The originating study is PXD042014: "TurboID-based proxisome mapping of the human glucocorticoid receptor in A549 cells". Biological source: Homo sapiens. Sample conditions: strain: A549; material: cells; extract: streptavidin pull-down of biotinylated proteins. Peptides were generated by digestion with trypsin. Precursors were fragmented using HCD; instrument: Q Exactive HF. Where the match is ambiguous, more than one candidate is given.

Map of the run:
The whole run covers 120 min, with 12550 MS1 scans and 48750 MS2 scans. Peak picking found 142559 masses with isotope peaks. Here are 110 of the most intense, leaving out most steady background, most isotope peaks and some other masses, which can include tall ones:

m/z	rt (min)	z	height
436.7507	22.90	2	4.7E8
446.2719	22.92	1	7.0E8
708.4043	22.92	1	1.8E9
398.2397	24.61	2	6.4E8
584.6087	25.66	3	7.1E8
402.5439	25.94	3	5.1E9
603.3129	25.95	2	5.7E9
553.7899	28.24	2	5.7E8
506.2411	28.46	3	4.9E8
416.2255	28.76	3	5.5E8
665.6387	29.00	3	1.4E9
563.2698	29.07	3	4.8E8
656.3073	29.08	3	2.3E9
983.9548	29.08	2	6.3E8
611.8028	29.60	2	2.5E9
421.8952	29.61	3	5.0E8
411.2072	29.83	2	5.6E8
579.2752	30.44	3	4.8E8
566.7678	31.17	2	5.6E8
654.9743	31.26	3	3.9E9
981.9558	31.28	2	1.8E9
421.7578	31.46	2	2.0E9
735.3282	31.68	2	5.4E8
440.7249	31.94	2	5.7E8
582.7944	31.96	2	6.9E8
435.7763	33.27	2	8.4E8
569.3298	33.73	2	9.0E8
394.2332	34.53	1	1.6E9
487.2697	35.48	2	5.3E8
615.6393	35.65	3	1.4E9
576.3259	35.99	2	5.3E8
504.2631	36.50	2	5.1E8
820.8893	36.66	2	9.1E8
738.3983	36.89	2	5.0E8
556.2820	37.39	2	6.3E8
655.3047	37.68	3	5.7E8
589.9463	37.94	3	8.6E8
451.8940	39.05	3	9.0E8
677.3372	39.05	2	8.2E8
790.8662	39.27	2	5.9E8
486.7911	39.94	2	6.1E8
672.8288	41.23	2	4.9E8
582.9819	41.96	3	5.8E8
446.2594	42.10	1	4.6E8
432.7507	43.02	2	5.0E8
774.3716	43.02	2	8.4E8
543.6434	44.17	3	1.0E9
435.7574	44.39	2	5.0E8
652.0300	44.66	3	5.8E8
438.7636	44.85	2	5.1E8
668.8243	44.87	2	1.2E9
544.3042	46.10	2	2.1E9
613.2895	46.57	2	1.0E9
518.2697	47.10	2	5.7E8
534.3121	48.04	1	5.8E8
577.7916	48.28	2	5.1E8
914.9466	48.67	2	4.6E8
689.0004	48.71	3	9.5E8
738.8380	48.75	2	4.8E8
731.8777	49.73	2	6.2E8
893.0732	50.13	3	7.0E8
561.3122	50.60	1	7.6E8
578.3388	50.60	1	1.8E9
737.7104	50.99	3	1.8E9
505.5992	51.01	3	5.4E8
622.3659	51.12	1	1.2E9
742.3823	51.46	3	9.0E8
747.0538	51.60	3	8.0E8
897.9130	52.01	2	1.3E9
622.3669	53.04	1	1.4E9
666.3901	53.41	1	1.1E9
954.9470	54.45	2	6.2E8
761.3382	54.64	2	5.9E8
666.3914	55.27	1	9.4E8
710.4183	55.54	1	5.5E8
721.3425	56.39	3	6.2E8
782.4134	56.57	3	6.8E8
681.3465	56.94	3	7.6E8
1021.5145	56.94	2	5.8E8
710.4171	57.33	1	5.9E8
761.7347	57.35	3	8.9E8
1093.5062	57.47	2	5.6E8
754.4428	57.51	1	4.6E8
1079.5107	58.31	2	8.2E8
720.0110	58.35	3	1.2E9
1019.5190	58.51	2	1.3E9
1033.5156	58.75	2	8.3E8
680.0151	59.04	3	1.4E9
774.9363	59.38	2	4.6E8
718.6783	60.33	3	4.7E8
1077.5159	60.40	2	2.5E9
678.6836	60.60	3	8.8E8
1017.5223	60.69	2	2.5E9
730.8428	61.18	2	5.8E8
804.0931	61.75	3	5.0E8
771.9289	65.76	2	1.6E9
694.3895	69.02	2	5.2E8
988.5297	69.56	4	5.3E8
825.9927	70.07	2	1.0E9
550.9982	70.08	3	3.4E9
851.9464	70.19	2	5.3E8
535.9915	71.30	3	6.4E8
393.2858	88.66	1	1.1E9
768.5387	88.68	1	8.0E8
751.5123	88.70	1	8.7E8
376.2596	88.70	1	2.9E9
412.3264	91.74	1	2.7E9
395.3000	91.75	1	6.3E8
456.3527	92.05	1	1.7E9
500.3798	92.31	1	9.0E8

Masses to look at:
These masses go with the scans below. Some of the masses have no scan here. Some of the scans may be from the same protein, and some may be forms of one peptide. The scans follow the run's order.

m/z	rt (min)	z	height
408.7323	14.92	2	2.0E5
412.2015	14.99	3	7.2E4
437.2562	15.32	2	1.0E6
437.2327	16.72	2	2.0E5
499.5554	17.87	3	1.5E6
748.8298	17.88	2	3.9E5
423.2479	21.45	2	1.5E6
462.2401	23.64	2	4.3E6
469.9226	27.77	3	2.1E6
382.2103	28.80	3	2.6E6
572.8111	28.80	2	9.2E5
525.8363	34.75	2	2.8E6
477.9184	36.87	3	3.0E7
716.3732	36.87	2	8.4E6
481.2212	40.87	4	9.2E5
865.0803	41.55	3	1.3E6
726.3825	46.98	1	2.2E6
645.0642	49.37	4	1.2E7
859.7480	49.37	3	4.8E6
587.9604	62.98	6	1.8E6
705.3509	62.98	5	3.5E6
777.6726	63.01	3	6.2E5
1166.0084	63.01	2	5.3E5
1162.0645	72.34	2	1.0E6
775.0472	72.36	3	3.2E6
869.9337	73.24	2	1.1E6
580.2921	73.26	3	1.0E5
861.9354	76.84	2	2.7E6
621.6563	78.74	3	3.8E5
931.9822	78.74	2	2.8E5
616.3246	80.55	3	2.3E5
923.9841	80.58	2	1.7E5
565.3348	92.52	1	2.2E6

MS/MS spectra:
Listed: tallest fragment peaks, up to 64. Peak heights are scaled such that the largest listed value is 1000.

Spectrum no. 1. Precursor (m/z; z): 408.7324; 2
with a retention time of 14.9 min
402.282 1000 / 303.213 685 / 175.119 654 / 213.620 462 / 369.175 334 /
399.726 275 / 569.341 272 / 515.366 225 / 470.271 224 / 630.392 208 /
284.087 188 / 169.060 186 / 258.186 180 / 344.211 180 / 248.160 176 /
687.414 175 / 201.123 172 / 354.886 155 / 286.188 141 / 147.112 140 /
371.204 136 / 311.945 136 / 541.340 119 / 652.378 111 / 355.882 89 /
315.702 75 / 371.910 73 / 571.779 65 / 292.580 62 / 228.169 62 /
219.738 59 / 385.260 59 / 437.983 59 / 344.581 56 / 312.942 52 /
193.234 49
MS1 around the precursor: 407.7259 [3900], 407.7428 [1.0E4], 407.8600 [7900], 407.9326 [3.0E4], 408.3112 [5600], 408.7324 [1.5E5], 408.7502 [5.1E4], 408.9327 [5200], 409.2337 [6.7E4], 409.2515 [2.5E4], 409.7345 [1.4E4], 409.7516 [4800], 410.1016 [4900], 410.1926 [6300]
Peak annotations:
- b2-H2O, 169.060
- y1, 175.119
- int. VK, 228.169
- y4++, 258.186
- b3-H2O, 284.087
- y2-NH3, 286.188
- y2, 303.213
- y5++, 315.702
- y6++, 344.211
- y3-NH3, 385.260
- prec-H2O++, 399.726
- y3, 402.282
- y4, 515.366
- y5, 630.392
- y6, 687.414
Matches:
1. EGDIVKR 0.99

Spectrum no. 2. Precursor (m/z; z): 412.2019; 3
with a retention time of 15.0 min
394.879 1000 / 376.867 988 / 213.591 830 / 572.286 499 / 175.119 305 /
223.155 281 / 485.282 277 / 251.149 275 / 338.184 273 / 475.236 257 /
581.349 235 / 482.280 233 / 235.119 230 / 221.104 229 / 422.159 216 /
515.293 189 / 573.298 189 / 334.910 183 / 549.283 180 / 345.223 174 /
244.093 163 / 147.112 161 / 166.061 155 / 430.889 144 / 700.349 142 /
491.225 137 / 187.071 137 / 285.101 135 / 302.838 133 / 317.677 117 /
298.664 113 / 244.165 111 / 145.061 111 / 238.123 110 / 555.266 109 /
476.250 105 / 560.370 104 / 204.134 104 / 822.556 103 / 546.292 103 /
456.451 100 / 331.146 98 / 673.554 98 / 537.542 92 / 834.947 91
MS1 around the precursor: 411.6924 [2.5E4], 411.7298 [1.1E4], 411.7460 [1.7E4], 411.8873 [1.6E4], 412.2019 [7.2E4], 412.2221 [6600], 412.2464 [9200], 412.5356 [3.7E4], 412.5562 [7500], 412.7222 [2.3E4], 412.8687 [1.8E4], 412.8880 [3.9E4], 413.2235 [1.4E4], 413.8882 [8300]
Peak annotations:
- y1, 175.119
- b2-CH4SO, 221.104
- y3++, 238.123
- b2, 285.101
- y2, 338.184
- b3, 422.159
- y3, 475.236
- y4-NH3, 555.266
- y4, 572.286
- y5, 700.349
Matches:
1. M(ox)HHIQPHYR 0.99

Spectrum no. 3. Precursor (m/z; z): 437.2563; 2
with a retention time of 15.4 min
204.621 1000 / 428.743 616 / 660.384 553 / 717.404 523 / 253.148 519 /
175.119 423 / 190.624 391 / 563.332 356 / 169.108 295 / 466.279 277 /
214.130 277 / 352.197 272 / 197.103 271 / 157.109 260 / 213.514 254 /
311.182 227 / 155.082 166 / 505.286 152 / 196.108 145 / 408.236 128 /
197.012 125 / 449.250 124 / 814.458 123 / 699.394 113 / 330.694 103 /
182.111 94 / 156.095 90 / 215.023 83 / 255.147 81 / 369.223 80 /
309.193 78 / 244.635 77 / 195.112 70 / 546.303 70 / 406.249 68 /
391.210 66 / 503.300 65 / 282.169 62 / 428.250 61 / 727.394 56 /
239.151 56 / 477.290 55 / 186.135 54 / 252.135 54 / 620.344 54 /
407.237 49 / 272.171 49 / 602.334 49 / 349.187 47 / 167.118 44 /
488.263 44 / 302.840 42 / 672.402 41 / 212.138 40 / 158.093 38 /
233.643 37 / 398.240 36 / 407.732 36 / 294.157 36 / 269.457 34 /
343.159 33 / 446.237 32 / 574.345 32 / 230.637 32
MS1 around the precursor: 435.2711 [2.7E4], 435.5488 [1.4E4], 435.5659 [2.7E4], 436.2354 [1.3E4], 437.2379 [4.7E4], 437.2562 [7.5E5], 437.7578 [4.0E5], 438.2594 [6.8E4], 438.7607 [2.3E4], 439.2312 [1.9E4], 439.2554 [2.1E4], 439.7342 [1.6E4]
Peak annotations:
- int. GP, 155.082
- y1-H2O, 157.109
- y1-NH3, 158.093
- int. PP-CO, 167.118
- y1, 175.119
- a2, 186.135
- int. PP, 195.112
- b4-NH3++, 196.108
- b2-NH3, 197.103
- b4++, 204.621
- b2, 214.130
- y4++, 233.643
- b5-NH3++, 244.635
- int. GPP, 252.135
- b5++, 253.148
- y2-NH3, 255.147
- y2, 272.171
- y5++, 282.169
- b3-NH3, 294.157
- b3, 311.182
- y6++, 330.694
- int. GPPP, 349.187
- y3-NH3, 352.197
- y3, 369.223
- b4-NH3, 391.210
- b4, 408.236
- prec-H2O++, 428.250
- prec-NH3++, 428.743
- y4-NH3, 449.250
- y4, 466.279
- a5, 477.290
- b5-NH3, 488.263
- b5, 505.286
- y5-NH3, 546.303
- y5, 563.332
- y6, 660.384
- b7, 699.394
- y7, 717.404
Matches:
1. RGPPPPPR 0.99

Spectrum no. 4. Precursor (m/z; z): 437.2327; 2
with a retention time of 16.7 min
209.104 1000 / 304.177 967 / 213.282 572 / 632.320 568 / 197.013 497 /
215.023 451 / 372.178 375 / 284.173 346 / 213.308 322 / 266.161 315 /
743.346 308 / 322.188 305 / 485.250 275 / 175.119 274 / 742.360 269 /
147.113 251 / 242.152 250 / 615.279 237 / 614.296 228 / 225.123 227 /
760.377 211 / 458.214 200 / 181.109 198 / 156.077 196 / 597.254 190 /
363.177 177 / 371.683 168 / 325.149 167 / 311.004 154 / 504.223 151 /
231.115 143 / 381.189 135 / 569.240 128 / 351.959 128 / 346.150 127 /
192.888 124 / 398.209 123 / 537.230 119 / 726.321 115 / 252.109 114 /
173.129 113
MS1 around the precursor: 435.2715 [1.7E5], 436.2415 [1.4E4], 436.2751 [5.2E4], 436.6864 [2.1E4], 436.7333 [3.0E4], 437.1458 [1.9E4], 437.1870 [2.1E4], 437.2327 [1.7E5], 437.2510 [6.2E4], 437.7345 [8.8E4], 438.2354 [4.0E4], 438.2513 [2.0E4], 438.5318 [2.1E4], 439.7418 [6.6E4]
Peak annotations:
- y1, 147.113
- b2-NH3, 225.123
- b2, 242.152
- y2-H2O, 266.161
- y2, 284.173
- y6-H2O++, 371.683
- y6-NH3++, 372.178
- y3-NH3, 381.189
- y3, 398.209
- y4, 485.250
- y5, 632.320
- y6-H2O, 742.360
- y6-NH3, 743.346
- y6, 760.377
Matches:
1. IQFSNHK 0.99

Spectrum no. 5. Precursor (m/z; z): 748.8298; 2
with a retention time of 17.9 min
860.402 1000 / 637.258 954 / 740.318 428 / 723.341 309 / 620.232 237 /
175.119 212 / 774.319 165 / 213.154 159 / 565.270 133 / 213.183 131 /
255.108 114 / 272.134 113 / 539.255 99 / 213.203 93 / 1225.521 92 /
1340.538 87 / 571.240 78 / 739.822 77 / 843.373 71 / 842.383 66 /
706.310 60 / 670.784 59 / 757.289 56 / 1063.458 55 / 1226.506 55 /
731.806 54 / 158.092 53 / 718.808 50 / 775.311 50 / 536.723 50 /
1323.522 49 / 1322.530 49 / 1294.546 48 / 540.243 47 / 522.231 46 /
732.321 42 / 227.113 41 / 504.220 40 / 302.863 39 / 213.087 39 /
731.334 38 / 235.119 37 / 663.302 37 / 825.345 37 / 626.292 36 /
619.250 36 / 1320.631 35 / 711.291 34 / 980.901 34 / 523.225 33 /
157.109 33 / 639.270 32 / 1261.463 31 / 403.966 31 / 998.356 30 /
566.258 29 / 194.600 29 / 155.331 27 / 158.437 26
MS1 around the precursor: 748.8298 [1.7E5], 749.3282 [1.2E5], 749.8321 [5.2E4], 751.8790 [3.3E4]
Peak annotations:
- y1-H2O, 157.109
- y1-NH3, 158.092
- y1, 175.119
- int. HP, 235.119
- b2-NH3, 255.108
- b2, 272.134
- b4-H2O, 504.220
- b4, 522.231
- y10-NH3++, 523.225
- b10++, 536.723
- y5, 539.255
- b11-H2O++, 571.240
- b5-H2O, 619.250
- b5-NH3, 620.232
- y6, 626.292
- b5, 637.258
- y12++, 670.784
- y7-NH3, 706.310
- y7, 723.341
- prec-H2O++, 739.822
- prec-NH3++, 740.318
- b6-NH3, 757.289
- b6, 774.319
- y8-H2O, 842.383
- y8-NH3, 843.373
- y8, 860.402
- y11, 1225.521
- a12, 1294.546
- b12, 1322.530
- y12-NH3, 1323.522
- y12, 1340.538
Matches:
1. RDYSDHPSGGSYR 0.99

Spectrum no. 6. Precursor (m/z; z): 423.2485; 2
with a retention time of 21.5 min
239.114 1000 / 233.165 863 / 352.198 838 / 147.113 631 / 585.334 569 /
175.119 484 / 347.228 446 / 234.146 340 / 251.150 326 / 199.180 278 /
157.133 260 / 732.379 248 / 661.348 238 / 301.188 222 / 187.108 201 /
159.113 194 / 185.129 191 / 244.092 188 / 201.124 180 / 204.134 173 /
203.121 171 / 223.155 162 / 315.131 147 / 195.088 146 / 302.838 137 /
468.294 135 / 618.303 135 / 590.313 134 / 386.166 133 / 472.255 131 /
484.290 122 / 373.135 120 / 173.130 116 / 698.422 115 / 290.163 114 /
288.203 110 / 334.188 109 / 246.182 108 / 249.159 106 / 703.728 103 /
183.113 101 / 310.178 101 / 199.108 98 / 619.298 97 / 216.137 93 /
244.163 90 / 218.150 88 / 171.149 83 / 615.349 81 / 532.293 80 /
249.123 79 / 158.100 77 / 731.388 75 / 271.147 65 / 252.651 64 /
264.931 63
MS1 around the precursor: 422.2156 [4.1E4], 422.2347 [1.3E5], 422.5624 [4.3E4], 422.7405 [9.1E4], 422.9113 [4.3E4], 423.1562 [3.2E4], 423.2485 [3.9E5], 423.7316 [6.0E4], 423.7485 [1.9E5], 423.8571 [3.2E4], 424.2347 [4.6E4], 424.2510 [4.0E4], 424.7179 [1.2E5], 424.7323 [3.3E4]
Peak annotations:
- y1, 147.113
- y2-H2O, 216.137
- a2, 233.165
- y2, 234.146
- int. ITH-H2O, 334.188
- y3, 347.228
- int. ITH, 352.198
- y4, 484.290
- y5, 585.334
- y6, 698.422
Matches:
1. FITHISK 0.99

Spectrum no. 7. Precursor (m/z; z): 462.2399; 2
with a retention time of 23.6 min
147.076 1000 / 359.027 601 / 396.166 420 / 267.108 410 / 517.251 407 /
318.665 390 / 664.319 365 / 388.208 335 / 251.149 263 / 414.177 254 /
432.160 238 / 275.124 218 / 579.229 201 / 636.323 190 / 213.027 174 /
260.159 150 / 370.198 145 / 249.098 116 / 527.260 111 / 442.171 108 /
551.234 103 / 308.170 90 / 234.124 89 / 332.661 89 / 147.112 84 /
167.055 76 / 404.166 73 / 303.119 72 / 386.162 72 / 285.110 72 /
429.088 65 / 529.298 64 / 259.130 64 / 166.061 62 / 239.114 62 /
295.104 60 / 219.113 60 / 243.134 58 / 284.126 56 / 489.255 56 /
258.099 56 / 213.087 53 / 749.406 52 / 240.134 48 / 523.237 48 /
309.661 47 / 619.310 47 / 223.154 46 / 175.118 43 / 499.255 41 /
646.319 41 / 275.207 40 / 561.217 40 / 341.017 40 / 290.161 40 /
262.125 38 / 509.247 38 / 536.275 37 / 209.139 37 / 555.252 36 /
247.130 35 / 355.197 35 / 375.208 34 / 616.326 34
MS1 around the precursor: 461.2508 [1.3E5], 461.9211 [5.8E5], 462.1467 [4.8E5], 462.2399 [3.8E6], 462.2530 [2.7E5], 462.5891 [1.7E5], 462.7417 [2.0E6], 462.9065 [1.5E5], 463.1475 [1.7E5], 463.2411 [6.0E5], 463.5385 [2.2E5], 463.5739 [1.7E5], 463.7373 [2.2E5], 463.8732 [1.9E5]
Peak annotations:
- y1, 147.076
- a2, 223.154
- y2-NH3, 243.134
- b2, 251.149
- b4++, 259.130
- y2, 260.159
- b5++, 332.661
- b3-H2O, 370.198
- b3, 388.208
- int. HEF-H2O, 396.166
- int. HHE, 404.166
- int. HEF, 414.177
- a4, 489.255
- b4, 517.251
- int. HEFL, 527.260
- y4, 536.275
- int. HHEF, 551.234
- a5, 636.323
- b5, 664.319
Matches:
1. LHHEFLQ 0.90

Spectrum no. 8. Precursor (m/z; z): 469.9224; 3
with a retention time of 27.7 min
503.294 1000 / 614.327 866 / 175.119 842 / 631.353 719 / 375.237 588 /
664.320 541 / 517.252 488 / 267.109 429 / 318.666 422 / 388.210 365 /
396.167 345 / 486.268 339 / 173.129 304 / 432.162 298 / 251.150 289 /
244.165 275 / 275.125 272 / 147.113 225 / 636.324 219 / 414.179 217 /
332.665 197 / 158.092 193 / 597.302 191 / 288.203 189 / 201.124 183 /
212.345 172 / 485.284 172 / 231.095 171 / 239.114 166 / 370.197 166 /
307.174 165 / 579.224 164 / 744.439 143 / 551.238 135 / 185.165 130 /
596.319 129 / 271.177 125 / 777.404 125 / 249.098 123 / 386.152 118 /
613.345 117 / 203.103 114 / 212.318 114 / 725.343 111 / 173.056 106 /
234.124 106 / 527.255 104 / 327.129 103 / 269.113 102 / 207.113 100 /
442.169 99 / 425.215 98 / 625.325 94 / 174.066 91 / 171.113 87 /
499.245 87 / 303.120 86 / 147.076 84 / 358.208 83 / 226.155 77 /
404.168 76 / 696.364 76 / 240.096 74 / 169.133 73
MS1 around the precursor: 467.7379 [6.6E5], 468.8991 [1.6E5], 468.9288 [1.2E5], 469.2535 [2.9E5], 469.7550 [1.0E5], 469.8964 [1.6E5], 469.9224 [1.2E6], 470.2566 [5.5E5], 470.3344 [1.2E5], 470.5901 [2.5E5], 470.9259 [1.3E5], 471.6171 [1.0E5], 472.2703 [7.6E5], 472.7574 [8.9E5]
Relative to scan 7, this peptide measures about 484.28 Da heavier. The peaks in common include scan 7's b2, b3, b4, b5 and b5++. Moved by the same mass: scan 7's y1 to 631.353 (y5 here), y2 to 744.439 (y6 here).
Peak annotations:
- y1-NH3, 158.092
- int. SL-CO, 173.129
- y1, 175.119
- int. SL, 201.124
- int. HE-CO, 239.114
- int. HE-H2O, 249.098
- b2, 251.150
- int. HE, 267.109
- y2-NH3, 271.177
- int. HH, 275.125
- y2, 288.203
- y5-H2O++, 307.174
- b5++, 332.665
- y3-NH3, 358.208
- b3-H2O, 370.197
- y3, 375.237
- b3, 388.210
- int. HEF-H2O, 396.167
- int. HHE, 404.168
- int. HEF, 414.179
- y4-H2O, 485.284
- y4-NH3, 486.268
- b4-H2O, 499.245
- y4, 503.294
- b4, 517.252
- int. HHEF, 551.238
- y5-H2O, 613.345
- y5-NH3, 614.327
- y5, 631.353
- a5, 636.324
- b5, 664.320
- y6, 744.439
- b6, 777.404
Matches:
1. LHHEFLQQSLR 0.99

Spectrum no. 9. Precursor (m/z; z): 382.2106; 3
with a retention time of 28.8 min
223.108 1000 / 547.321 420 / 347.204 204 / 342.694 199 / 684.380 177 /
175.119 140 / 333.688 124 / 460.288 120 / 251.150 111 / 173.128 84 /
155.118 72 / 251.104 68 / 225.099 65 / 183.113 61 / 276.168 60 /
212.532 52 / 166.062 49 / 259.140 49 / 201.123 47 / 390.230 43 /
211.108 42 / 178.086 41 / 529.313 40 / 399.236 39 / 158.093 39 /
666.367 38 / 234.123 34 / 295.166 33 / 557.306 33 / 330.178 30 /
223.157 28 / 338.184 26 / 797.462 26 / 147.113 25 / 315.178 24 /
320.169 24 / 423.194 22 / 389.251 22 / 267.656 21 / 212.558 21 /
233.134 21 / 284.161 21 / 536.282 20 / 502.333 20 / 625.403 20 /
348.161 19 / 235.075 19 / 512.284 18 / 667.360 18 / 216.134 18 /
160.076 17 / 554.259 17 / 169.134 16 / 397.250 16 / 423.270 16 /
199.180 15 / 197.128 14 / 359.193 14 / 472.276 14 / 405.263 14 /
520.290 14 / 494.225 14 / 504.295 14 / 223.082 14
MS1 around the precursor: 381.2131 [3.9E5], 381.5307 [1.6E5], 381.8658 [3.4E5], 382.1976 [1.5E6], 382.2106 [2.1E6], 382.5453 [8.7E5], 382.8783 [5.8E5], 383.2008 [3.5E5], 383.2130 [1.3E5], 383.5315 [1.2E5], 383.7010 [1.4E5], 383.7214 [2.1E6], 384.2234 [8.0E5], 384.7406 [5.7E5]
Peak annotations:
- y1-NH3, 158.093
- int. SL-CO, 173.128
- y1, 175.119
- int. SL-H2O, 183.113
- int. SL, 201.123
- int. IH-CO, 223.157
- int. HS, 225.099
- b2, 235.075
- int. IH, 251.150
- y2-NH3, 259.140
- y2, 276.168
- b3-CH4SO, 284.161
- y3-NH3, 330.178
- y6-H2O++, 333.688
- int. IHS, 338.184
- y6++, 342.694
- y3, 347.204
- b3, 348.161
- y7-H2O++, 390.230
- y7++, 399.236
- y4, 460.288
- y5-H2O, 529.313
- y5, 547.321
- y6-H2O, 666.367
- y6-NH3, 667.360
- y6, 684.380
- y7, 797.462
Matches:
1. M(ox)SLIHSIATR 0.99

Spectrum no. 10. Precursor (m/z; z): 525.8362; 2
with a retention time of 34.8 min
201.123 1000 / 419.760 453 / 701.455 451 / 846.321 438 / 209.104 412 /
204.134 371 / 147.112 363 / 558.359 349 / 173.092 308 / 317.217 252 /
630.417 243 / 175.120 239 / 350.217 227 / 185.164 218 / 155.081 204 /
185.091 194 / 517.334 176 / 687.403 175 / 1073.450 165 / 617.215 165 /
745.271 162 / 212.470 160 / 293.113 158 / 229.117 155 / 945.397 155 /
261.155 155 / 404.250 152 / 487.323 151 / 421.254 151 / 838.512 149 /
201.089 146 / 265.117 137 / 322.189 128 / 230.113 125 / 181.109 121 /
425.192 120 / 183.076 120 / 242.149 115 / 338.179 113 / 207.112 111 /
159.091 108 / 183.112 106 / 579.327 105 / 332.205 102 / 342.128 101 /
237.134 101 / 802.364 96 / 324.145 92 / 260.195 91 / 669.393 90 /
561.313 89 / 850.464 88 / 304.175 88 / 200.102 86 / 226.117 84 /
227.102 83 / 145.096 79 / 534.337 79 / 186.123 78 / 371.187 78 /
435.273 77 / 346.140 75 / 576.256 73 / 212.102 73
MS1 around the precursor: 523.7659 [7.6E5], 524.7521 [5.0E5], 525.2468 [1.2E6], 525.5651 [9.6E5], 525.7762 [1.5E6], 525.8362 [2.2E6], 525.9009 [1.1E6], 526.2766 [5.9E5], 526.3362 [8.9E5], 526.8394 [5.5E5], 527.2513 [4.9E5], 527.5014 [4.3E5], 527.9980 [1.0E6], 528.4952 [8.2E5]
Peak annotations:
- y1, 147.112
- a2, 185.164
- y2, 260.195
- int. HAI, 322.189
- b3-H2O, 332.205
- b3, 350.217
- y4, 404.250
- y8++, 419.760
- b4, 421.254
- int. HAII, 435.273
- y5, 517.334
- b5, 534.337
- y6, 630.417
- y7, 701.455
- y8, 838.512
Matches:
1. LVHAIIGSLK 0.99

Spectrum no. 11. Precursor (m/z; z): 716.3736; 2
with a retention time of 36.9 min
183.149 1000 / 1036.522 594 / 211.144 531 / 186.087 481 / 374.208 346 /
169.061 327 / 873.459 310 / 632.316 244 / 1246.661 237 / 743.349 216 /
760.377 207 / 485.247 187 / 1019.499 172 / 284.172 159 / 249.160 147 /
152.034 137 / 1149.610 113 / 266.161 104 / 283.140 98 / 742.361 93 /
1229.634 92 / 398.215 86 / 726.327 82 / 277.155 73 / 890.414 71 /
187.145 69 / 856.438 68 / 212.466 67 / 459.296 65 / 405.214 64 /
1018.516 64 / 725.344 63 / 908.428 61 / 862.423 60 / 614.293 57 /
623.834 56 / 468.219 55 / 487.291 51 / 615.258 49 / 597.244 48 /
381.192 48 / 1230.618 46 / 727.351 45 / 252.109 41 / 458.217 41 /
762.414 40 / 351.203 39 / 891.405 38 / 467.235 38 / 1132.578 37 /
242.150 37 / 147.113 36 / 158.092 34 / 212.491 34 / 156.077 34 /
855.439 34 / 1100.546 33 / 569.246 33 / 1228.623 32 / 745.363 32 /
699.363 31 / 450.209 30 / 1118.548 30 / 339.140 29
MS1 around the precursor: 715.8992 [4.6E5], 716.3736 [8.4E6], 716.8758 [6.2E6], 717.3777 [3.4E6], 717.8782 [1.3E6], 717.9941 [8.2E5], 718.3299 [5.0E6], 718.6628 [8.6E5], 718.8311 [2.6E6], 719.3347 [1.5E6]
Relative to scan 4, this peptide measures about 558.28 Da heavier. The peaks in common include scan 4's y1, y2, y3, y4, y5 and y6.
Peak annotations:
- y1, 147.113
- a2, 158.092
- b2-NH3, 169.061
- int. PI-CO, 183.149
- b2, 186.087
- int. PI, 211.144
- int. IQ, 242.150
- int. IY-CO, 249.160
- int. NH, 252.109
- y2-H2O, 266.161
- int. IY, 277.155
- b3, 283.140
- y2, 284.172
- int. SNH, 339.140
- int. PIY, 374.208
- y3-NH3, 381.192
- y3, 398.215
- int. YIQ, 405.214
- y4-H2O, 467.235
- y4-NH3, 468.219
- y4, 485.247
- int. PIYI, 487.291
- y10++, 623.834
- y5, 632.316
- y6-H2O, 742.361
- y6-NH3, 743.349
- y6, 760.377
- y7-NH3, 856.438
- y7, 873.459
- y8-H2O, 1018.516
- y8-NH3, 1019.499
- y8, 1036.522
- y9-NH3, 1132.578
- y9, 1149.610
- y10-NH3, 1229.634
- y10, 1246.661
Matches:
1. GQPIYIQFSNHK 0.99

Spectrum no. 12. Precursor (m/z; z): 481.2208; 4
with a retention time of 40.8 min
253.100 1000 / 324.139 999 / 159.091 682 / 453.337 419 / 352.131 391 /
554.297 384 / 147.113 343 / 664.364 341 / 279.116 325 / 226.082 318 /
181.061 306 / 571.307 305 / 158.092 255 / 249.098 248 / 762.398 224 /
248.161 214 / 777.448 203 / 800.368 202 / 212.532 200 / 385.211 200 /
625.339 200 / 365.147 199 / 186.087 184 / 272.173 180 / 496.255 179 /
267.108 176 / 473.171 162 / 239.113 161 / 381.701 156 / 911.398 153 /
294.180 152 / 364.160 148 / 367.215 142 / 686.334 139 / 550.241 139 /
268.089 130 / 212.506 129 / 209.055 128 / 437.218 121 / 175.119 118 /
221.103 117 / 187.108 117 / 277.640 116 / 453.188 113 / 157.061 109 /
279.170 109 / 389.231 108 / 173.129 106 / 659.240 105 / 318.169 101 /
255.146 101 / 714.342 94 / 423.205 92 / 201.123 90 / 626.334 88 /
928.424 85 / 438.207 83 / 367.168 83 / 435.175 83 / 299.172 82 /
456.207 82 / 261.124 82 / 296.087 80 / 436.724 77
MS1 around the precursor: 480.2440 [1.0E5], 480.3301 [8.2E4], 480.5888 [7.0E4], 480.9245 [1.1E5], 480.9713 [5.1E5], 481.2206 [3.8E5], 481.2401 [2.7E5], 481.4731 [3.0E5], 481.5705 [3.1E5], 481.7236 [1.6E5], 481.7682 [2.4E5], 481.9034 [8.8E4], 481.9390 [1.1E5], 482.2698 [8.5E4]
Peak annotations:
- y1, 147.113
- imm. W, 159.091
- b2-H2O, 226.082
- y2, 248.161
- y4-NH3++, 277.640
- int. PEH, 364.160
- y3-H2O, 367.215
- int. EHW-H2O, 435.175
- int. EHW, 453.188
- y7-NH3++, 456.207
- int. PEHW, 550.241
- y5, 686.334
- y6, 800.368
- y7-NH3, 911.398
- y7, 928.424
Matches:
1. ENSPEHWLQNDWHTK selected as M+1 0.90

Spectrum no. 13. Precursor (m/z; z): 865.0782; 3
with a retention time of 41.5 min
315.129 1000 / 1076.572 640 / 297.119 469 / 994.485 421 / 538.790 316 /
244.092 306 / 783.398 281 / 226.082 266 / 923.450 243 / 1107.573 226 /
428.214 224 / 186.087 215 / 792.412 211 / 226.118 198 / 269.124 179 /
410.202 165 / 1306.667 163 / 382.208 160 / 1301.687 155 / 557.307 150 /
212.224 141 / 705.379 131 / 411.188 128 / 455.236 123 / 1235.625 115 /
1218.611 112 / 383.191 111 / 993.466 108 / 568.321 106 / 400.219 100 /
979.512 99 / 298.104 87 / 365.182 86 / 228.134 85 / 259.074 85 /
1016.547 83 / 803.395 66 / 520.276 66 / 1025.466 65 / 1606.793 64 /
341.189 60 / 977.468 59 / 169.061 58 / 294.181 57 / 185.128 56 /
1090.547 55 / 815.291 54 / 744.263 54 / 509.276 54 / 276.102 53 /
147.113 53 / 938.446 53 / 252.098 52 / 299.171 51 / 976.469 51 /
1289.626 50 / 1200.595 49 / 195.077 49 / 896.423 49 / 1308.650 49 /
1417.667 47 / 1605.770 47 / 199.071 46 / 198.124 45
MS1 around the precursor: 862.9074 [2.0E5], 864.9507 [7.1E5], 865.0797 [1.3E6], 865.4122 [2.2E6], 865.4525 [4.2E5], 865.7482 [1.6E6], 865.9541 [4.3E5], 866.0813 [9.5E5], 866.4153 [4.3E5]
Peak annotations:
- y1, 147.113
- int. AL, 185.128
- b2-H2O, 226.082
- int. VQ, 228.134
- b2, 244.092
- int. QM(ox), 276.102
- b3-H2O, 297.119
- b3-NH3, 298.104
- int. NAL, 299.171
- b3, 315.129
- y3, 341.189
- a4, 400.219
- b4-H2O, 410.202
- b4-NH3, 411.188
- b4, 428.214
- y4, 455.236
- b5-H2O, 509.276
- y5, 568.321
- y6, 705.379
- y7, 792.412
- y15++, 803.395
- y17++, 896.423
- y8, 923.450
- y9-H2O, 976.469
- y9-NH3, 977.468
- y9, 994.485
- y19-NH3++, 1025.466
- y10-NH3, 1090.547
- y10, 1107.573
- y11-NH3, 1218.611
- y11, 1235.625
- y12-NH3, 1289.626
- y12, 1306.667
- y15, 1605.770
Matches:
1. ENALVQM(ox)ADGNQAQLAMSHLNGHK 0.99
Probable second peptide in the scan: ANELPQPPVPEPANAGK [z=2] - b2 186.087, y6 557.307, y8 783.398, y11 1076.572, y13 1301.687

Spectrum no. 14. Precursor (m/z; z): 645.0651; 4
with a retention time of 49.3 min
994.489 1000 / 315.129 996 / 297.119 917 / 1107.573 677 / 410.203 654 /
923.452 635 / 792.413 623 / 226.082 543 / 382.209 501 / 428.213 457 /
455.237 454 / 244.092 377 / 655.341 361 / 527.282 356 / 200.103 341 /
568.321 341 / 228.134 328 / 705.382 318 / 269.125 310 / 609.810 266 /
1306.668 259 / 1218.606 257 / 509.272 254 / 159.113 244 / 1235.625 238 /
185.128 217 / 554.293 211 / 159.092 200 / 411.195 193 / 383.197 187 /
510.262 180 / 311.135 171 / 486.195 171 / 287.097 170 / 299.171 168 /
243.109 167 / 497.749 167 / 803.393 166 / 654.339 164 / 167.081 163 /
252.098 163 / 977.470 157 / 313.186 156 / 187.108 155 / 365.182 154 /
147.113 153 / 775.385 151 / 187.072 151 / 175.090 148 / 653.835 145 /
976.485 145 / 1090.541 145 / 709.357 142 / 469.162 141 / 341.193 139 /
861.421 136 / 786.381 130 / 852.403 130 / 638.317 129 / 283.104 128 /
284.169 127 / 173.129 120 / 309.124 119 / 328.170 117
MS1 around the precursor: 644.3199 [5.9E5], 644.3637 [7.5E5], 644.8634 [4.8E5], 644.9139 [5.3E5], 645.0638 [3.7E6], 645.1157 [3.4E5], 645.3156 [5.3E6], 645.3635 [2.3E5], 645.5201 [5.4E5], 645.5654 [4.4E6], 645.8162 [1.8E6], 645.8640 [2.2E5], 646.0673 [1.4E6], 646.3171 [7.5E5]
Compared with scan 13, the neutral mass is about 15.98 Da lighter. Recurring here: scan 13's y6, y7, y8, y9, y10, y11, y12 and y15++.
Peak annotations:
- y1, 147.113
- int. AL, 185.128
- int. AD, 187.072
- int. QA, 200.103
- b2-H2O, 226.082
- int. VQ, 228.134
- int. NQ, 243.109
- b2, 244.092
- y2, 284.169
- int. DGN, 287.097
- b3-H2O, 297.119
- int. NAL, 299.171
- int. AQL, 313.186
- b3, 315.129
- y3, 341.193
- b4-H2O, 410.203
- b4, 428.213
- y4, 455.237
- y9++, 497.749
- b5-H2O, 509.272
- b5-NH3, 510.262
- b5, 527.282
- y10++, 554.293
- y5, 568.321
- y11-NH3++, 609.810
- b6-NH3, 638.317
- y12++, 653.835
- y12++ isotope, 654.339
- b6, 655.341
- y6, 705.382
- y13-NH3++, 709.357
- y7-NH3, 775.385
- b7, 786.381
- y7, 792.413
- y15++, 803.393
- y16-NH3++, 852.403
- y8, 923.452
- y9-H2O, 976.485
- y9-NH3, 977.470
- y9, 994.489
- y10-NH3, 1090.541
- y10, 1107.573
- y11-NH3, 1218.606
- y11, 1235.625
- y12, 1306.668
Matches:
1. ENALVQMADGNQAQLAMSHLNGHK 0.99

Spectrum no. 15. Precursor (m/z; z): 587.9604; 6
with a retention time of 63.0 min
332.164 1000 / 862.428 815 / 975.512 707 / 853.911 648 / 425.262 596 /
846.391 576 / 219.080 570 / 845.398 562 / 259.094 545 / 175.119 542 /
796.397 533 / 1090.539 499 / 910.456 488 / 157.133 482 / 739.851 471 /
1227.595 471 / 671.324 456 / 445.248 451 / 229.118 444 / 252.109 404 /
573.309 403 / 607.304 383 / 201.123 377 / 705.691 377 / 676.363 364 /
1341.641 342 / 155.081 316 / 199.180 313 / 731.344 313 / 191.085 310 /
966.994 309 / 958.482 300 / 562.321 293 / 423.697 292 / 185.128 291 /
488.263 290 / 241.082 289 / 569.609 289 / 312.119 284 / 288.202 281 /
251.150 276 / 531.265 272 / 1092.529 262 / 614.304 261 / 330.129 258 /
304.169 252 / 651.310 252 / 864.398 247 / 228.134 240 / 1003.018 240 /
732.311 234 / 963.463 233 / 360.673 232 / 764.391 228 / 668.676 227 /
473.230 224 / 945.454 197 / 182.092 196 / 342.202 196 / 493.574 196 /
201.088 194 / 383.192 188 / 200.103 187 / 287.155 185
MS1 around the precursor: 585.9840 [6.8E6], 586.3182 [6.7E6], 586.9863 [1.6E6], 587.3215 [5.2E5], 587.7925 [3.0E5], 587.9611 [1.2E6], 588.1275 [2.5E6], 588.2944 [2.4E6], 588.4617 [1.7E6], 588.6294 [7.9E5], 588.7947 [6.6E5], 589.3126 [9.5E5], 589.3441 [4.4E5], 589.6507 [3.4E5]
Peak annotations:
- b2-CH4SO, 155.081
- int. AL-CO, 157.133
- y1, 175.119
- int. AL, 185.128
- a2, 191.085
- int. QA, 200.103
- int. EA, 201.088
- int. VE-CO, 201.123
- b2, 219.080
- int. VQ, 228.134
- int. VE, 229.118
- int. EE-H2O, 241.082
- int. LH, 251.150
- int. HN, 252.109
- int. EE, 259.094
- y2, 288.202
- a3, 304.169
- int. EEA-H2O, 312.119
- int. EEA, 330.129
- b3, 332.164
- int. LID, 342.202
- y3, 425.262
- b4, 445.248
- y8++, 488.263
- y12+++, 493.574
- y13+++, 531.265
- y4, 562.321
- y14+++, 569.609
- b5, 573.309
- y15+++, 607.304
- y10++, 614.304
- y17+++, 668.676
- y11++, 671.324
- y5, 676.363
- y12-NH3++, 731.344
- y12++, 739.851
- y13++, 796.397
- y7-NH3, 845.398
- b8-H2O, 846.391
- y14++, 853.911
- y7, 862.428
- b8, 864.398
- y15++, 910.456
- b9-H2O, 945.454
- y8-NH3, 958.482
- b9, 963.463
- y16++, 966.994
- y8, 975.512
- y9, 1090.539
- y10, 1227.595
- y11, 1341.641
Matches:
1. M(ox)ALIQM(ox)GSVEEAVQALIDLHNHDLGENHHLR 0.99

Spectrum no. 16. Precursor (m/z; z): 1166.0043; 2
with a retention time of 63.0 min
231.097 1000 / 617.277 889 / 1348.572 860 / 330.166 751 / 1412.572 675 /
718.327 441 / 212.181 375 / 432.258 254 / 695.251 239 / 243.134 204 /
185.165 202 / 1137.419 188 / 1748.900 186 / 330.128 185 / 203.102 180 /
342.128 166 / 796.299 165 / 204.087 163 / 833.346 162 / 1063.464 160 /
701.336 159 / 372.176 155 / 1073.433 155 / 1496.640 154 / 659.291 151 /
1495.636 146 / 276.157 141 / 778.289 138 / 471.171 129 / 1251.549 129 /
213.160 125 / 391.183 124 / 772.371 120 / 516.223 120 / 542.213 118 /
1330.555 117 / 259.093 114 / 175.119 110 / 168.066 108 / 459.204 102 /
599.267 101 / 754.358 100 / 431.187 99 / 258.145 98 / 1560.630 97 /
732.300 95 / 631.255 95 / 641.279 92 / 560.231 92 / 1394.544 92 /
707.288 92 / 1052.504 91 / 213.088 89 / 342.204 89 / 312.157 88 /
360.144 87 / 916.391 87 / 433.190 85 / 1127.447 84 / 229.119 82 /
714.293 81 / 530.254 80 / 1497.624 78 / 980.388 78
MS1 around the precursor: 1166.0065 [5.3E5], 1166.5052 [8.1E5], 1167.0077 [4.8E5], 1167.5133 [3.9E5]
Peak annotations:
- int. VI-CO, 185.165
- a2, 203.102
- b2-H2O, 213.088
- int. VI, 213.160
- int. EV, 229.119
- b2, 231.097
- int. IE, 243.134
- y2-H2O, 258.145
- int. EE, 259.093
- y2, 276.157
- b3-H2O, 312.157
- int. EEA, 330.128
- b3, 330.166
- int. PED, 342.128
- int. EVI, 342.204
- int. IEE, 372.176
- y3, 391.183
- int. FPGM, 433.190
- int. PEDE, 471.171
- y5-H2O, 599.267
- y5, 617.277
- int. PGMFM(ox)D, 695.251
- b6, 701.336
- y6, 718.327
- b7-H2O, 754.358
- b7, 772.371
- y7, 833.346
- y8-CH4SO, 916.391
- y8, 980.388
- y9-CH4SO, 1063.464
- y9, 1127.447
- y12-CH4SO, 1348.572
- y12, 1412.572
- y13-CH4SO, 1495.636
- y13-CH4SO isotope, 1496.640
Matches:
1. TEVIEEAFPGMFM(ox)DTPEDEK 0.98

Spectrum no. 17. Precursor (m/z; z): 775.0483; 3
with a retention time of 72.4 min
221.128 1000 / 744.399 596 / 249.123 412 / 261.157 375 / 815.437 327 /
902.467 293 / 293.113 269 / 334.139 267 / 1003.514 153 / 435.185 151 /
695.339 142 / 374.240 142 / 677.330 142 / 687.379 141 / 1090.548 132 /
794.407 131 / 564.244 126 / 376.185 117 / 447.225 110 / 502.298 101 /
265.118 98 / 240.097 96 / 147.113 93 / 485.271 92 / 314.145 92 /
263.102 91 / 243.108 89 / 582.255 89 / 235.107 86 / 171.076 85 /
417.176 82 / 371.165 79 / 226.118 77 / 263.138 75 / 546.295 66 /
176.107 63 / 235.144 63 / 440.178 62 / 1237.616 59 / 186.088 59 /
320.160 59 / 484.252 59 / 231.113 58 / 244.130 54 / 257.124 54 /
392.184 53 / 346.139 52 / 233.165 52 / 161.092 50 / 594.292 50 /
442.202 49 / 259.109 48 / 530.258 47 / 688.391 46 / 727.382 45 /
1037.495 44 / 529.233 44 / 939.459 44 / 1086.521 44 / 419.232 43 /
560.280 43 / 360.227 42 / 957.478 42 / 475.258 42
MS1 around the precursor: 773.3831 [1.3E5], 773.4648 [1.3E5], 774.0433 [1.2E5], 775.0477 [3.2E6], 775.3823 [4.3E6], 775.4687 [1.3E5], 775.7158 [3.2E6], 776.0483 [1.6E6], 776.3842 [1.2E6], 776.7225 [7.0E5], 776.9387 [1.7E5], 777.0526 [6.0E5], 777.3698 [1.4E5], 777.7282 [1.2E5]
Peak annotations:
- y1, 147.113
- int. GQ, 186.088
- a2, 221.128
- b2-H2O, 231.113
- int. FS, 235.107
- int. VY-CO, 235.144
- int. GGQ, 243.108
- y2-NH3, 244.130
- b2, 249.123
- int. QQ, 257.124
- y2, 261.157
- int. DF, 263.102
- int. VY, 263.138
- int. YE-CO, 265.118
- int. YE, 293.113
- int. GQQ, 314.145
- b3, 320.160
- int. FAD, 334.139
- int. FLV, 360.227
- int. GGQQ, 371.165
- y3, 374.240
- int. DFL, 376.185
- int. VYE, 392.184
- b4-H2O, 417.176
- b4, 435.185
- int. YEF, 440.178
- int. ADFL, 447.225
- int. DFLV, 475.258
- int. QQLN, 484.252
- y4-NH3, 485.271
- y4, 502.298
- b5-H2O, 564.244
- b5, 582.255
- b6-H2O, 677.330
- y6, 687.379
- b6, 695.339
- y7, 744.399
- b7, 794.407
- y8, 815.437
- y9, 902.467
- b8-H2O, 939.459
- b8, 957.478
- y10, 1003.514
- b9, 1086.521
- y11, 1090.548
- y12, 1237.616
Matches:
1. TFADFLVYEFSTSAGGQQLNK 0.99

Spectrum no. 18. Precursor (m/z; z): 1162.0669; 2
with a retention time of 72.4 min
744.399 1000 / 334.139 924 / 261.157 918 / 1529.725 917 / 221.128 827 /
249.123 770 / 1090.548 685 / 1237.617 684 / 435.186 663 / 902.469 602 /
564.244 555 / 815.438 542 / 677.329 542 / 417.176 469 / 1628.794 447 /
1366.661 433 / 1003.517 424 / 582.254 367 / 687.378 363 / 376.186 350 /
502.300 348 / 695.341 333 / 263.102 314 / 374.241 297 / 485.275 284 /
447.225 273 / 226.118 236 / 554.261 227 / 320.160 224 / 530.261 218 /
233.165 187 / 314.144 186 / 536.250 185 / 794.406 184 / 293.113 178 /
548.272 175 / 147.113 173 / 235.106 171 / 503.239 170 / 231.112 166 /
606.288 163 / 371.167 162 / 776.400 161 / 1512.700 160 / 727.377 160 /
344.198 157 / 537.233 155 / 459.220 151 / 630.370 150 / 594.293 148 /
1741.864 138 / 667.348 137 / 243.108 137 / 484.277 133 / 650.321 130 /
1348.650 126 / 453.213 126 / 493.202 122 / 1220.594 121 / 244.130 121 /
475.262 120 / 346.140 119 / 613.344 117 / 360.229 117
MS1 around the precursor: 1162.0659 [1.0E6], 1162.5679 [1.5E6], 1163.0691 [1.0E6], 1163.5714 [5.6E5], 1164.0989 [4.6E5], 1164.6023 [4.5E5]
The same neutral mass as scan 17, in a different charge state and at about the same time. Recurring here: scan 17's y4, y6, y7, y8, y9, y10, y11 and y12.
Peak annotations:
- y1, 147.113
- a2, 221.128
- b2-H2O, 231.112
- int. FS, 235.106
- int. GGQ, 243.108
- y2-NH3, 244.130
- b2, 249.123
- y2, 261.157
- int. DF, 263.102
- int. YE, 293.113
- int. GQQ, 314.144
- b3, 320.160
- int. FAD, 334.139
- int. FLV, 360.229
- int. GGQQ, 371.167
- y3, 374.241
- int. DFL, 376.186
- b4-H2O, 417.176
- b4, 435.186
- int. ADFL, 447.225
- y4-NH3, 485.275
- y4, 502.300
- a5, 554.261
- b5-H2O, 564.244
- b5, 582.254
- a6, 667.348
- b6-H2O, 677.329
- y6, 687.378
- b6, 695.341
- y7-NH3, 727.377
- y7, 744.399
- b7-H2O, 776.400
- b7, 794.406
- y8, 815.438
- y9, 902.469
- y10, 1003.517
- y11, 1090.548
- y12-NH3, 1220.594
- y12, 1237.617
- y13-H2O, 1348.650
- y13, 1366.661
- y14-NH3, 1512.700
- y14, 1529.725
- y15, 1628.794
- y16, 1741.864
Matches:
1. TFADFLVYEFSTSAGGQQLNK 0.99

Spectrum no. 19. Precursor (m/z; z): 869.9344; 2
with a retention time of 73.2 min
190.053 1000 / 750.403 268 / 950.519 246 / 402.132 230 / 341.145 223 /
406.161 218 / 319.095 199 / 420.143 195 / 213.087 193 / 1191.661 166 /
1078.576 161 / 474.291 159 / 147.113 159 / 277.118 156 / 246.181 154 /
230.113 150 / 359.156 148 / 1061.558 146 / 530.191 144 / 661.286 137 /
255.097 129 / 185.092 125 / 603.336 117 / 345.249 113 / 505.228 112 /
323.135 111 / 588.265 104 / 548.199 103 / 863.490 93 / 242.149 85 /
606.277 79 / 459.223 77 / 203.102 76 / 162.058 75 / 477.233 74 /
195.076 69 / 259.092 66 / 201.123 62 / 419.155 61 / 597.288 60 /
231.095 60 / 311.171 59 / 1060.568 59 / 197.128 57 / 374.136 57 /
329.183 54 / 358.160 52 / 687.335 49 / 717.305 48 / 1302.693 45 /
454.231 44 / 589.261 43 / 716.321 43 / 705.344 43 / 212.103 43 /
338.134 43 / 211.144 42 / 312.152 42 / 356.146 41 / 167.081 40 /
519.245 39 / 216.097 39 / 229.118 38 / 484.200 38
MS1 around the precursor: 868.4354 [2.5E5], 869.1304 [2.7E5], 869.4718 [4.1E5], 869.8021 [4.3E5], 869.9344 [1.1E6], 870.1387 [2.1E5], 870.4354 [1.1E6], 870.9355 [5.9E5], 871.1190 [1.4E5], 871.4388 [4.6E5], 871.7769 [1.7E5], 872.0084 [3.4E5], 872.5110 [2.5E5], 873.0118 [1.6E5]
Peak annotations:
- y1, 147.113
- a1, 162.058
- b1, 190.053
- int. SI, 201.123
- int. ET-CO, 203.102
- int. TQ-H2O, 212.103
- int. ET-H2O, 213.087
- int. QS, 216.097
- int. EV, 229.118
- int. TQ, 230.113
- int. ET, 231.095
- int. QL, 242.149
- y2, 246.181
- b2-CH4SO, 255.097
- int. EE, 259.092
- int. FE, 277.118
- int. LQS-H2O, 311.171
- b2, 319.095
- int. LQS, 329.183
- int. ETQ-H2O, 341.145
- y3, 345.249
- b3-CH4SO, 356.146
- int. EEV, 358.160
- int. ETQ, 359.156
- b3-H2O, 402.132
- int. FEE, 406.161
- b3, 420.143
- y4, 474.291
- int. SIFE, 477.233
- b4-CH4SO, 484.200
- int. FEEV, 505.228
- int. IFEE, 519.245
- b4-H2O, 530.191
- b4, 548.199
- b5-CH4SO, 597.288
- y5, 603.336
- b5, 661.286
- y6, 750.403
- y7, 863.490
- y8, 950.519
- y9-H2O, 1060.568
- y9-NH3, 1061.558
- y9, 1078.576
- y10, 1191.661
- y11-NH3, 1302.693
Matches:
1. (ac)-M(ox)ETQLQSIFEEVVK 0.99

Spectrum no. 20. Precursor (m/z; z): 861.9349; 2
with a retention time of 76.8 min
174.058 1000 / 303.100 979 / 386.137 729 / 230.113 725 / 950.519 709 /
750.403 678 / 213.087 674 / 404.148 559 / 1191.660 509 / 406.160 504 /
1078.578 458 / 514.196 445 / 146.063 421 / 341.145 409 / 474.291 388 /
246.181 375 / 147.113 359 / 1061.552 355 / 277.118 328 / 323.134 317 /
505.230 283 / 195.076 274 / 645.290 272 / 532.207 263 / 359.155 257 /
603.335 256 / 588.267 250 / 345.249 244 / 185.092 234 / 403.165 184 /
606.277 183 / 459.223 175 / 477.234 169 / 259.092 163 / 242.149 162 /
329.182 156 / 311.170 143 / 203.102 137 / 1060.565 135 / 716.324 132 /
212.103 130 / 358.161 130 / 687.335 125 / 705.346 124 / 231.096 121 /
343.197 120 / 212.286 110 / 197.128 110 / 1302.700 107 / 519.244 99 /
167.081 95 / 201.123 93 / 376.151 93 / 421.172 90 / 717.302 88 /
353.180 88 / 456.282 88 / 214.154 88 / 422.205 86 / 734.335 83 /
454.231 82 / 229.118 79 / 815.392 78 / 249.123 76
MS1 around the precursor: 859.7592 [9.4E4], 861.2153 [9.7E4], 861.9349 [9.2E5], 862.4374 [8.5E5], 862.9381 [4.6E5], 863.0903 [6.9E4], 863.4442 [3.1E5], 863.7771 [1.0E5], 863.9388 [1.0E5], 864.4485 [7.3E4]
Relative to scan 19, the neutral mass is about 16.00 Da lighter. The peaks in common include scan 19's y2, y3, y4, y5, y6, y8, y9 and y10. Moved by the same mass: scan 19's b1 to 174.058, b2 to 303.100, b3 to 404.148, b4 to 532.207, b5 to 645.290.
Peak annotations:
- a1, 146.063
- y1, 147.113
- b1, 174.058
- int. SI, 201.123
- int. ET-CO, 203.102
- int. TQ-H2O, 212.103
- int. ET-H2O, 213.087
- int. QL-CO, 214.154
- int. EV, 229.118
- int. TQ, 230.113
- int. ET, 231.096
- int. QL, 242.149
- y2, 246.181
- int. FE-CO, 249.123
- int. EE, 259.092
- int. FE, 277.118
- b2, 303.100
- int. LQS-H2O, 311.170
- int. LQS, 329.182
- int. ETQ-H2O, 341.145
- int. TQL, 343.197
- y3, 345.249
- int. EEV, 358.161
- int. ETQ, 359.155
- a3, 376.151
- b3-H2O, 386.137
- b3, 404.148
- int. FEE, 406.160
- y4-H2O, 456.282
- y4, 474.291
- int. SIFE, 477.234
- int. FEEV, 505.230
- b4-H2O, 514.196
- int. IFEE, 519.244
- b4, 532.207
- y5, 603.335
- b5, 645.290
- y6, 750.403
- y8, 950.519
- y9-H2O, 1060.565
- y9-NH3, 1061.552
- y9, 1078.578
- y10, 1191.660
- y11-NH3, 1302.700
Matches:
1. (ac)-METQLQSIFEEVVK 0.99

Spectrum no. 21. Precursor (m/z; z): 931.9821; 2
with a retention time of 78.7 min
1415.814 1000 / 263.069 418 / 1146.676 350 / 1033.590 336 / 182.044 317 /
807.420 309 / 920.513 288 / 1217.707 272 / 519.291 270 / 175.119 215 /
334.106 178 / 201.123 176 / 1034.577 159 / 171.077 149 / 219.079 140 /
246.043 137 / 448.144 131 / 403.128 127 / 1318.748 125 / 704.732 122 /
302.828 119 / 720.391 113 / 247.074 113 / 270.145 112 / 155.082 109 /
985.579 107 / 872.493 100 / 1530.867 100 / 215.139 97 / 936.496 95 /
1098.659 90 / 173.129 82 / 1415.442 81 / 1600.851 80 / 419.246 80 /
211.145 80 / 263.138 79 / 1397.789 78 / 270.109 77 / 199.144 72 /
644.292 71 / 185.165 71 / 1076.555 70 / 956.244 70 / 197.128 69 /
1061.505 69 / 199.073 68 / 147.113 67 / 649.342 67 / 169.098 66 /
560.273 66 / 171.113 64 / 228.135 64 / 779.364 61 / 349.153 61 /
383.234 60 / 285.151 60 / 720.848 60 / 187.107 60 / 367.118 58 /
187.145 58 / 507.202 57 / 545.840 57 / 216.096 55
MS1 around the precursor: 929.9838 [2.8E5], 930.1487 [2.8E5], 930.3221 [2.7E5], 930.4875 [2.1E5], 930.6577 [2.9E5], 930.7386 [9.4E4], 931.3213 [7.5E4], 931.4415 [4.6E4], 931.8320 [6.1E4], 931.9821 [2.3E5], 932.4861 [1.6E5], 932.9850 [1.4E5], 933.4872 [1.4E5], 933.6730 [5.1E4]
Peak annotations:
- int. AV, 171.113
- int. LS-CO, 173.129
- y1, 175.119
- b2-CH4SO, 199.073
- int. LS, 201.123
- int. M(ox)A, 219.079
- b2, 263.069
- b3-CH4SO, 270.109
- int. PTA, 270.145
- b3, 334.106
- y3, 419.246
- b4, 448.144
- y5, 649.342
- y6, 720.391
- y7, 807.420
- y8, 920.513
- y9, 1033.590
- y10, 1146.676
- y11, 1217.707
- y12, 1318.748
- y13-H2O, 1397.789
- y13, 1415.814
Matches:
1. DM(ox)ANPTALLLSAVMMLR 0.99

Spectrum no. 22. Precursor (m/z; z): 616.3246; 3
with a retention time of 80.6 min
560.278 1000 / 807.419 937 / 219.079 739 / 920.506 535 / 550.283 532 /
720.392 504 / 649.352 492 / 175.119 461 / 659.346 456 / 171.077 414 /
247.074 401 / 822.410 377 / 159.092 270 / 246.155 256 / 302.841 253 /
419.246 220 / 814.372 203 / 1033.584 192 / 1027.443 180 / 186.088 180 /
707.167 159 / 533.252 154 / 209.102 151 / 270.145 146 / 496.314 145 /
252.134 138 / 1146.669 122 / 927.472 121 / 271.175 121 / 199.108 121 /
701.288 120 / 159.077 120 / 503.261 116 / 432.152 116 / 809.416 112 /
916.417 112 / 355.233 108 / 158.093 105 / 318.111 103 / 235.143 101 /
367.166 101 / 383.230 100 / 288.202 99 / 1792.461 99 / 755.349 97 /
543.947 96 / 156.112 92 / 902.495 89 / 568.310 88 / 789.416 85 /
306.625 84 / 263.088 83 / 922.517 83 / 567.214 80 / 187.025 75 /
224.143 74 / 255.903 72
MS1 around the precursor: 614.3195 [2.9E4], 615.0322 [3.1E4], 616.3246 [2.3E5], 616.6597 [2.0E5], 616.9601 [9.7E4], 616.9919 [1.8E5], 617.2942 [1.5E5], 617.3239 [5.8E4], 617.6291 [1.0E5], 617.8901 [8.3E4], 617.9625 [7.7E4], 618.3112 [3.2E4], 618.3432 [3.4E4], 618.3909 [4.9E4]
Compared with scan 21, the neutral mass is about 16.00 Da lighter. The peaks in common include scan 21's y1, y3, y5, y6, y7, y8, y9 and y10. Shifted by that mass: that scan's b2 to 247.074, b3 to 318.111, b4 to 432.152.
Peak annotations:
- y1-NH3, 158.093
- int. SA, 159.077
- y1, 175.119
- int. AN, 186.088
- int. PT, 199.108
- a2, 219.079
- b2, 247.074
- int. PTA-H2O, 252.134
- int. MM, 263.088
- int. PTA, 270.145
- y2-NH3, 271.175
- y2, 288.202
- b3, 318.111
- int. PTAL, 383.230
- y3, 419.246
- b4, 432.152
- int. PTALL, 496.314
- y4-NH3, 533.252
- y4, 550.283
- y5, 649.352
- b7, 701.288
- y6, 720.392
- y7-H2O, 789.416
- y7, 807.419
- b8, 814.372
- y8-H2O, 902.495
- y8, 920.506
- b9, 927.472
- y9, 1033.584
- y10, 1146.669
Matches:
1. DMANPTALLLSAVMMLR 0.99

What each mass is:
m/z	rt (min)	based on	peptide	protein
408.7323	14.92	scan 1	EGDIVKR	ATP5F1A
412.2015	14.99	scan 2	M(ox)HHIQPHYR	MED23
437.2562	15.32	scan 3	RGPPPPPR	RBMX (or a close relative)
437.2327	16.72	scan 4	IQFSNHK	PTBP1
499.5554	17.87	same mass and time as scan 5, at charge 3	RDYSDHPSGGSYR	RBMX (or a close relative)
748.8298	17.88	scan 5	RDYSDHPSGGSYR	RBMX (or a close relative)
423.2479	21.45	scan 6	FITHISK	MED23
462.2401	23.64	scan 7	LHHEFLQ	MED23
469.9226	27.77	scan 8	LHHEFLQQSLR	MED23
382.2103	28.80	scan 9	M(ox)SLIHSIATR	MED23
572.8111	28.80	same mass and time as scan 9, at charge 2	M(ox)SLIHSIATR	MED23
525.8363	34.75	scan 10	LVHAIIGSLK	MED23
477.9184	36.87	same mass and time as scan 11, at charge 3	GQPIYIQFSNHK	PTBP1
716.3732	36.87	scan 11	GQPIYIQFSNHK	PTBP1
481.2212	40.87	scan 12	ENSPEHWLQNDWHTK selected as M+1	MED23
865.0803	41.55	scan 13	ENALVQM(ox)ADGNQAQLAMSHLNGHK	PTBP1
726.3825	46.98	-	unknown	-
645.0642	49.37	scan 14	ENALVQMADGNQAQLAMSHLNGHK	PTBP1
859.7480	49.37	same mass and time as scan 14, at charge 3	ENALVQMADGNQAQLAMSHLNGHK	PTBP1
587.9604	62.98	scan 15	M(ox)ALIQM(ox)GSVEEAVQALIDLHNHDLGENHHLR	PTBP1
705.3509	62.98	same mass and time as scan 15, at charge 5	M(ox)ALIQM(ox)GSVEEAVQALIDLHNHDLGENHHLR	PTBP1
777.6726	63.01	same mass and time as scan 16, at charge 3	TEVIEEAFPGMFM(ox)DTPEDEK	MED23
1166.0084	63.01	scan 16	TEVIEEAFPGMFM(ox)DTPEDEK	MED23
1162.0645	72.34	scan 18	TFADFLVYEFSTSAGGQQLNK	MED23
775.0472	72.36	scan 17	TFADFLVYEFSTSAGGQQLNK	MED23
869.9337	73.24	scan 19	(ac)-M(ox)ETQLQSIFEEVVK	MED23
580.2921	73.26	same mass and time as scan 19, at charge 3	(ac)-M(ox)ETQLQSIFEEVVK	MED23
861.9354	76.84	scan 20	(ac)-METQLQSIFEEVVK	MED23
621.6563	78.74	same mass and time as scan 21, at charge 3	DM(ox)ANPTALLLSAVMMLR	IDH3A
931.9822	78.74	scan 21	DM(ox)ANPTALLLSAVMMLR	IDH3A
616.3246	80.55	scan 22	DMANPTALLLSAVMMLR	IDH3A
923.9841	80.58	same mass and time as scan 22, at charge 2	DMANPTALLLSAVMMLR	IDH3A
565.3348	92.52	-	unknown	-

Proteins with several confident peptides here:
- Scans 2, 6, 7, 8, 9, 10, 12, 16, 17, 18, 19 and 20: 10 peptides of Mediator of RNA polymerase II transcription subunit 23 (MED23, Q9ULK4). These scans cover residues 1-34, 453-463, 537-546, 612-620, 825-845, 906-920, 1026-1035 and 1331-1337 of its 1368 residues.
- Scans 3 and 5: 2 peptides of RNA-binding motif protein, X chromosome (RBMX, P38159). These scans cover residues 94-101 and 270-282 of its 391 residues. Each could also come from a close relative.
- Scans 4, 11, 13, 14 and 15: 4 peptides of Polypyrimidine tract-binding protein 1 (PTBP1, P26599). These scans cover residues 123-134, 401-424 and 519-549 of its 557 residues.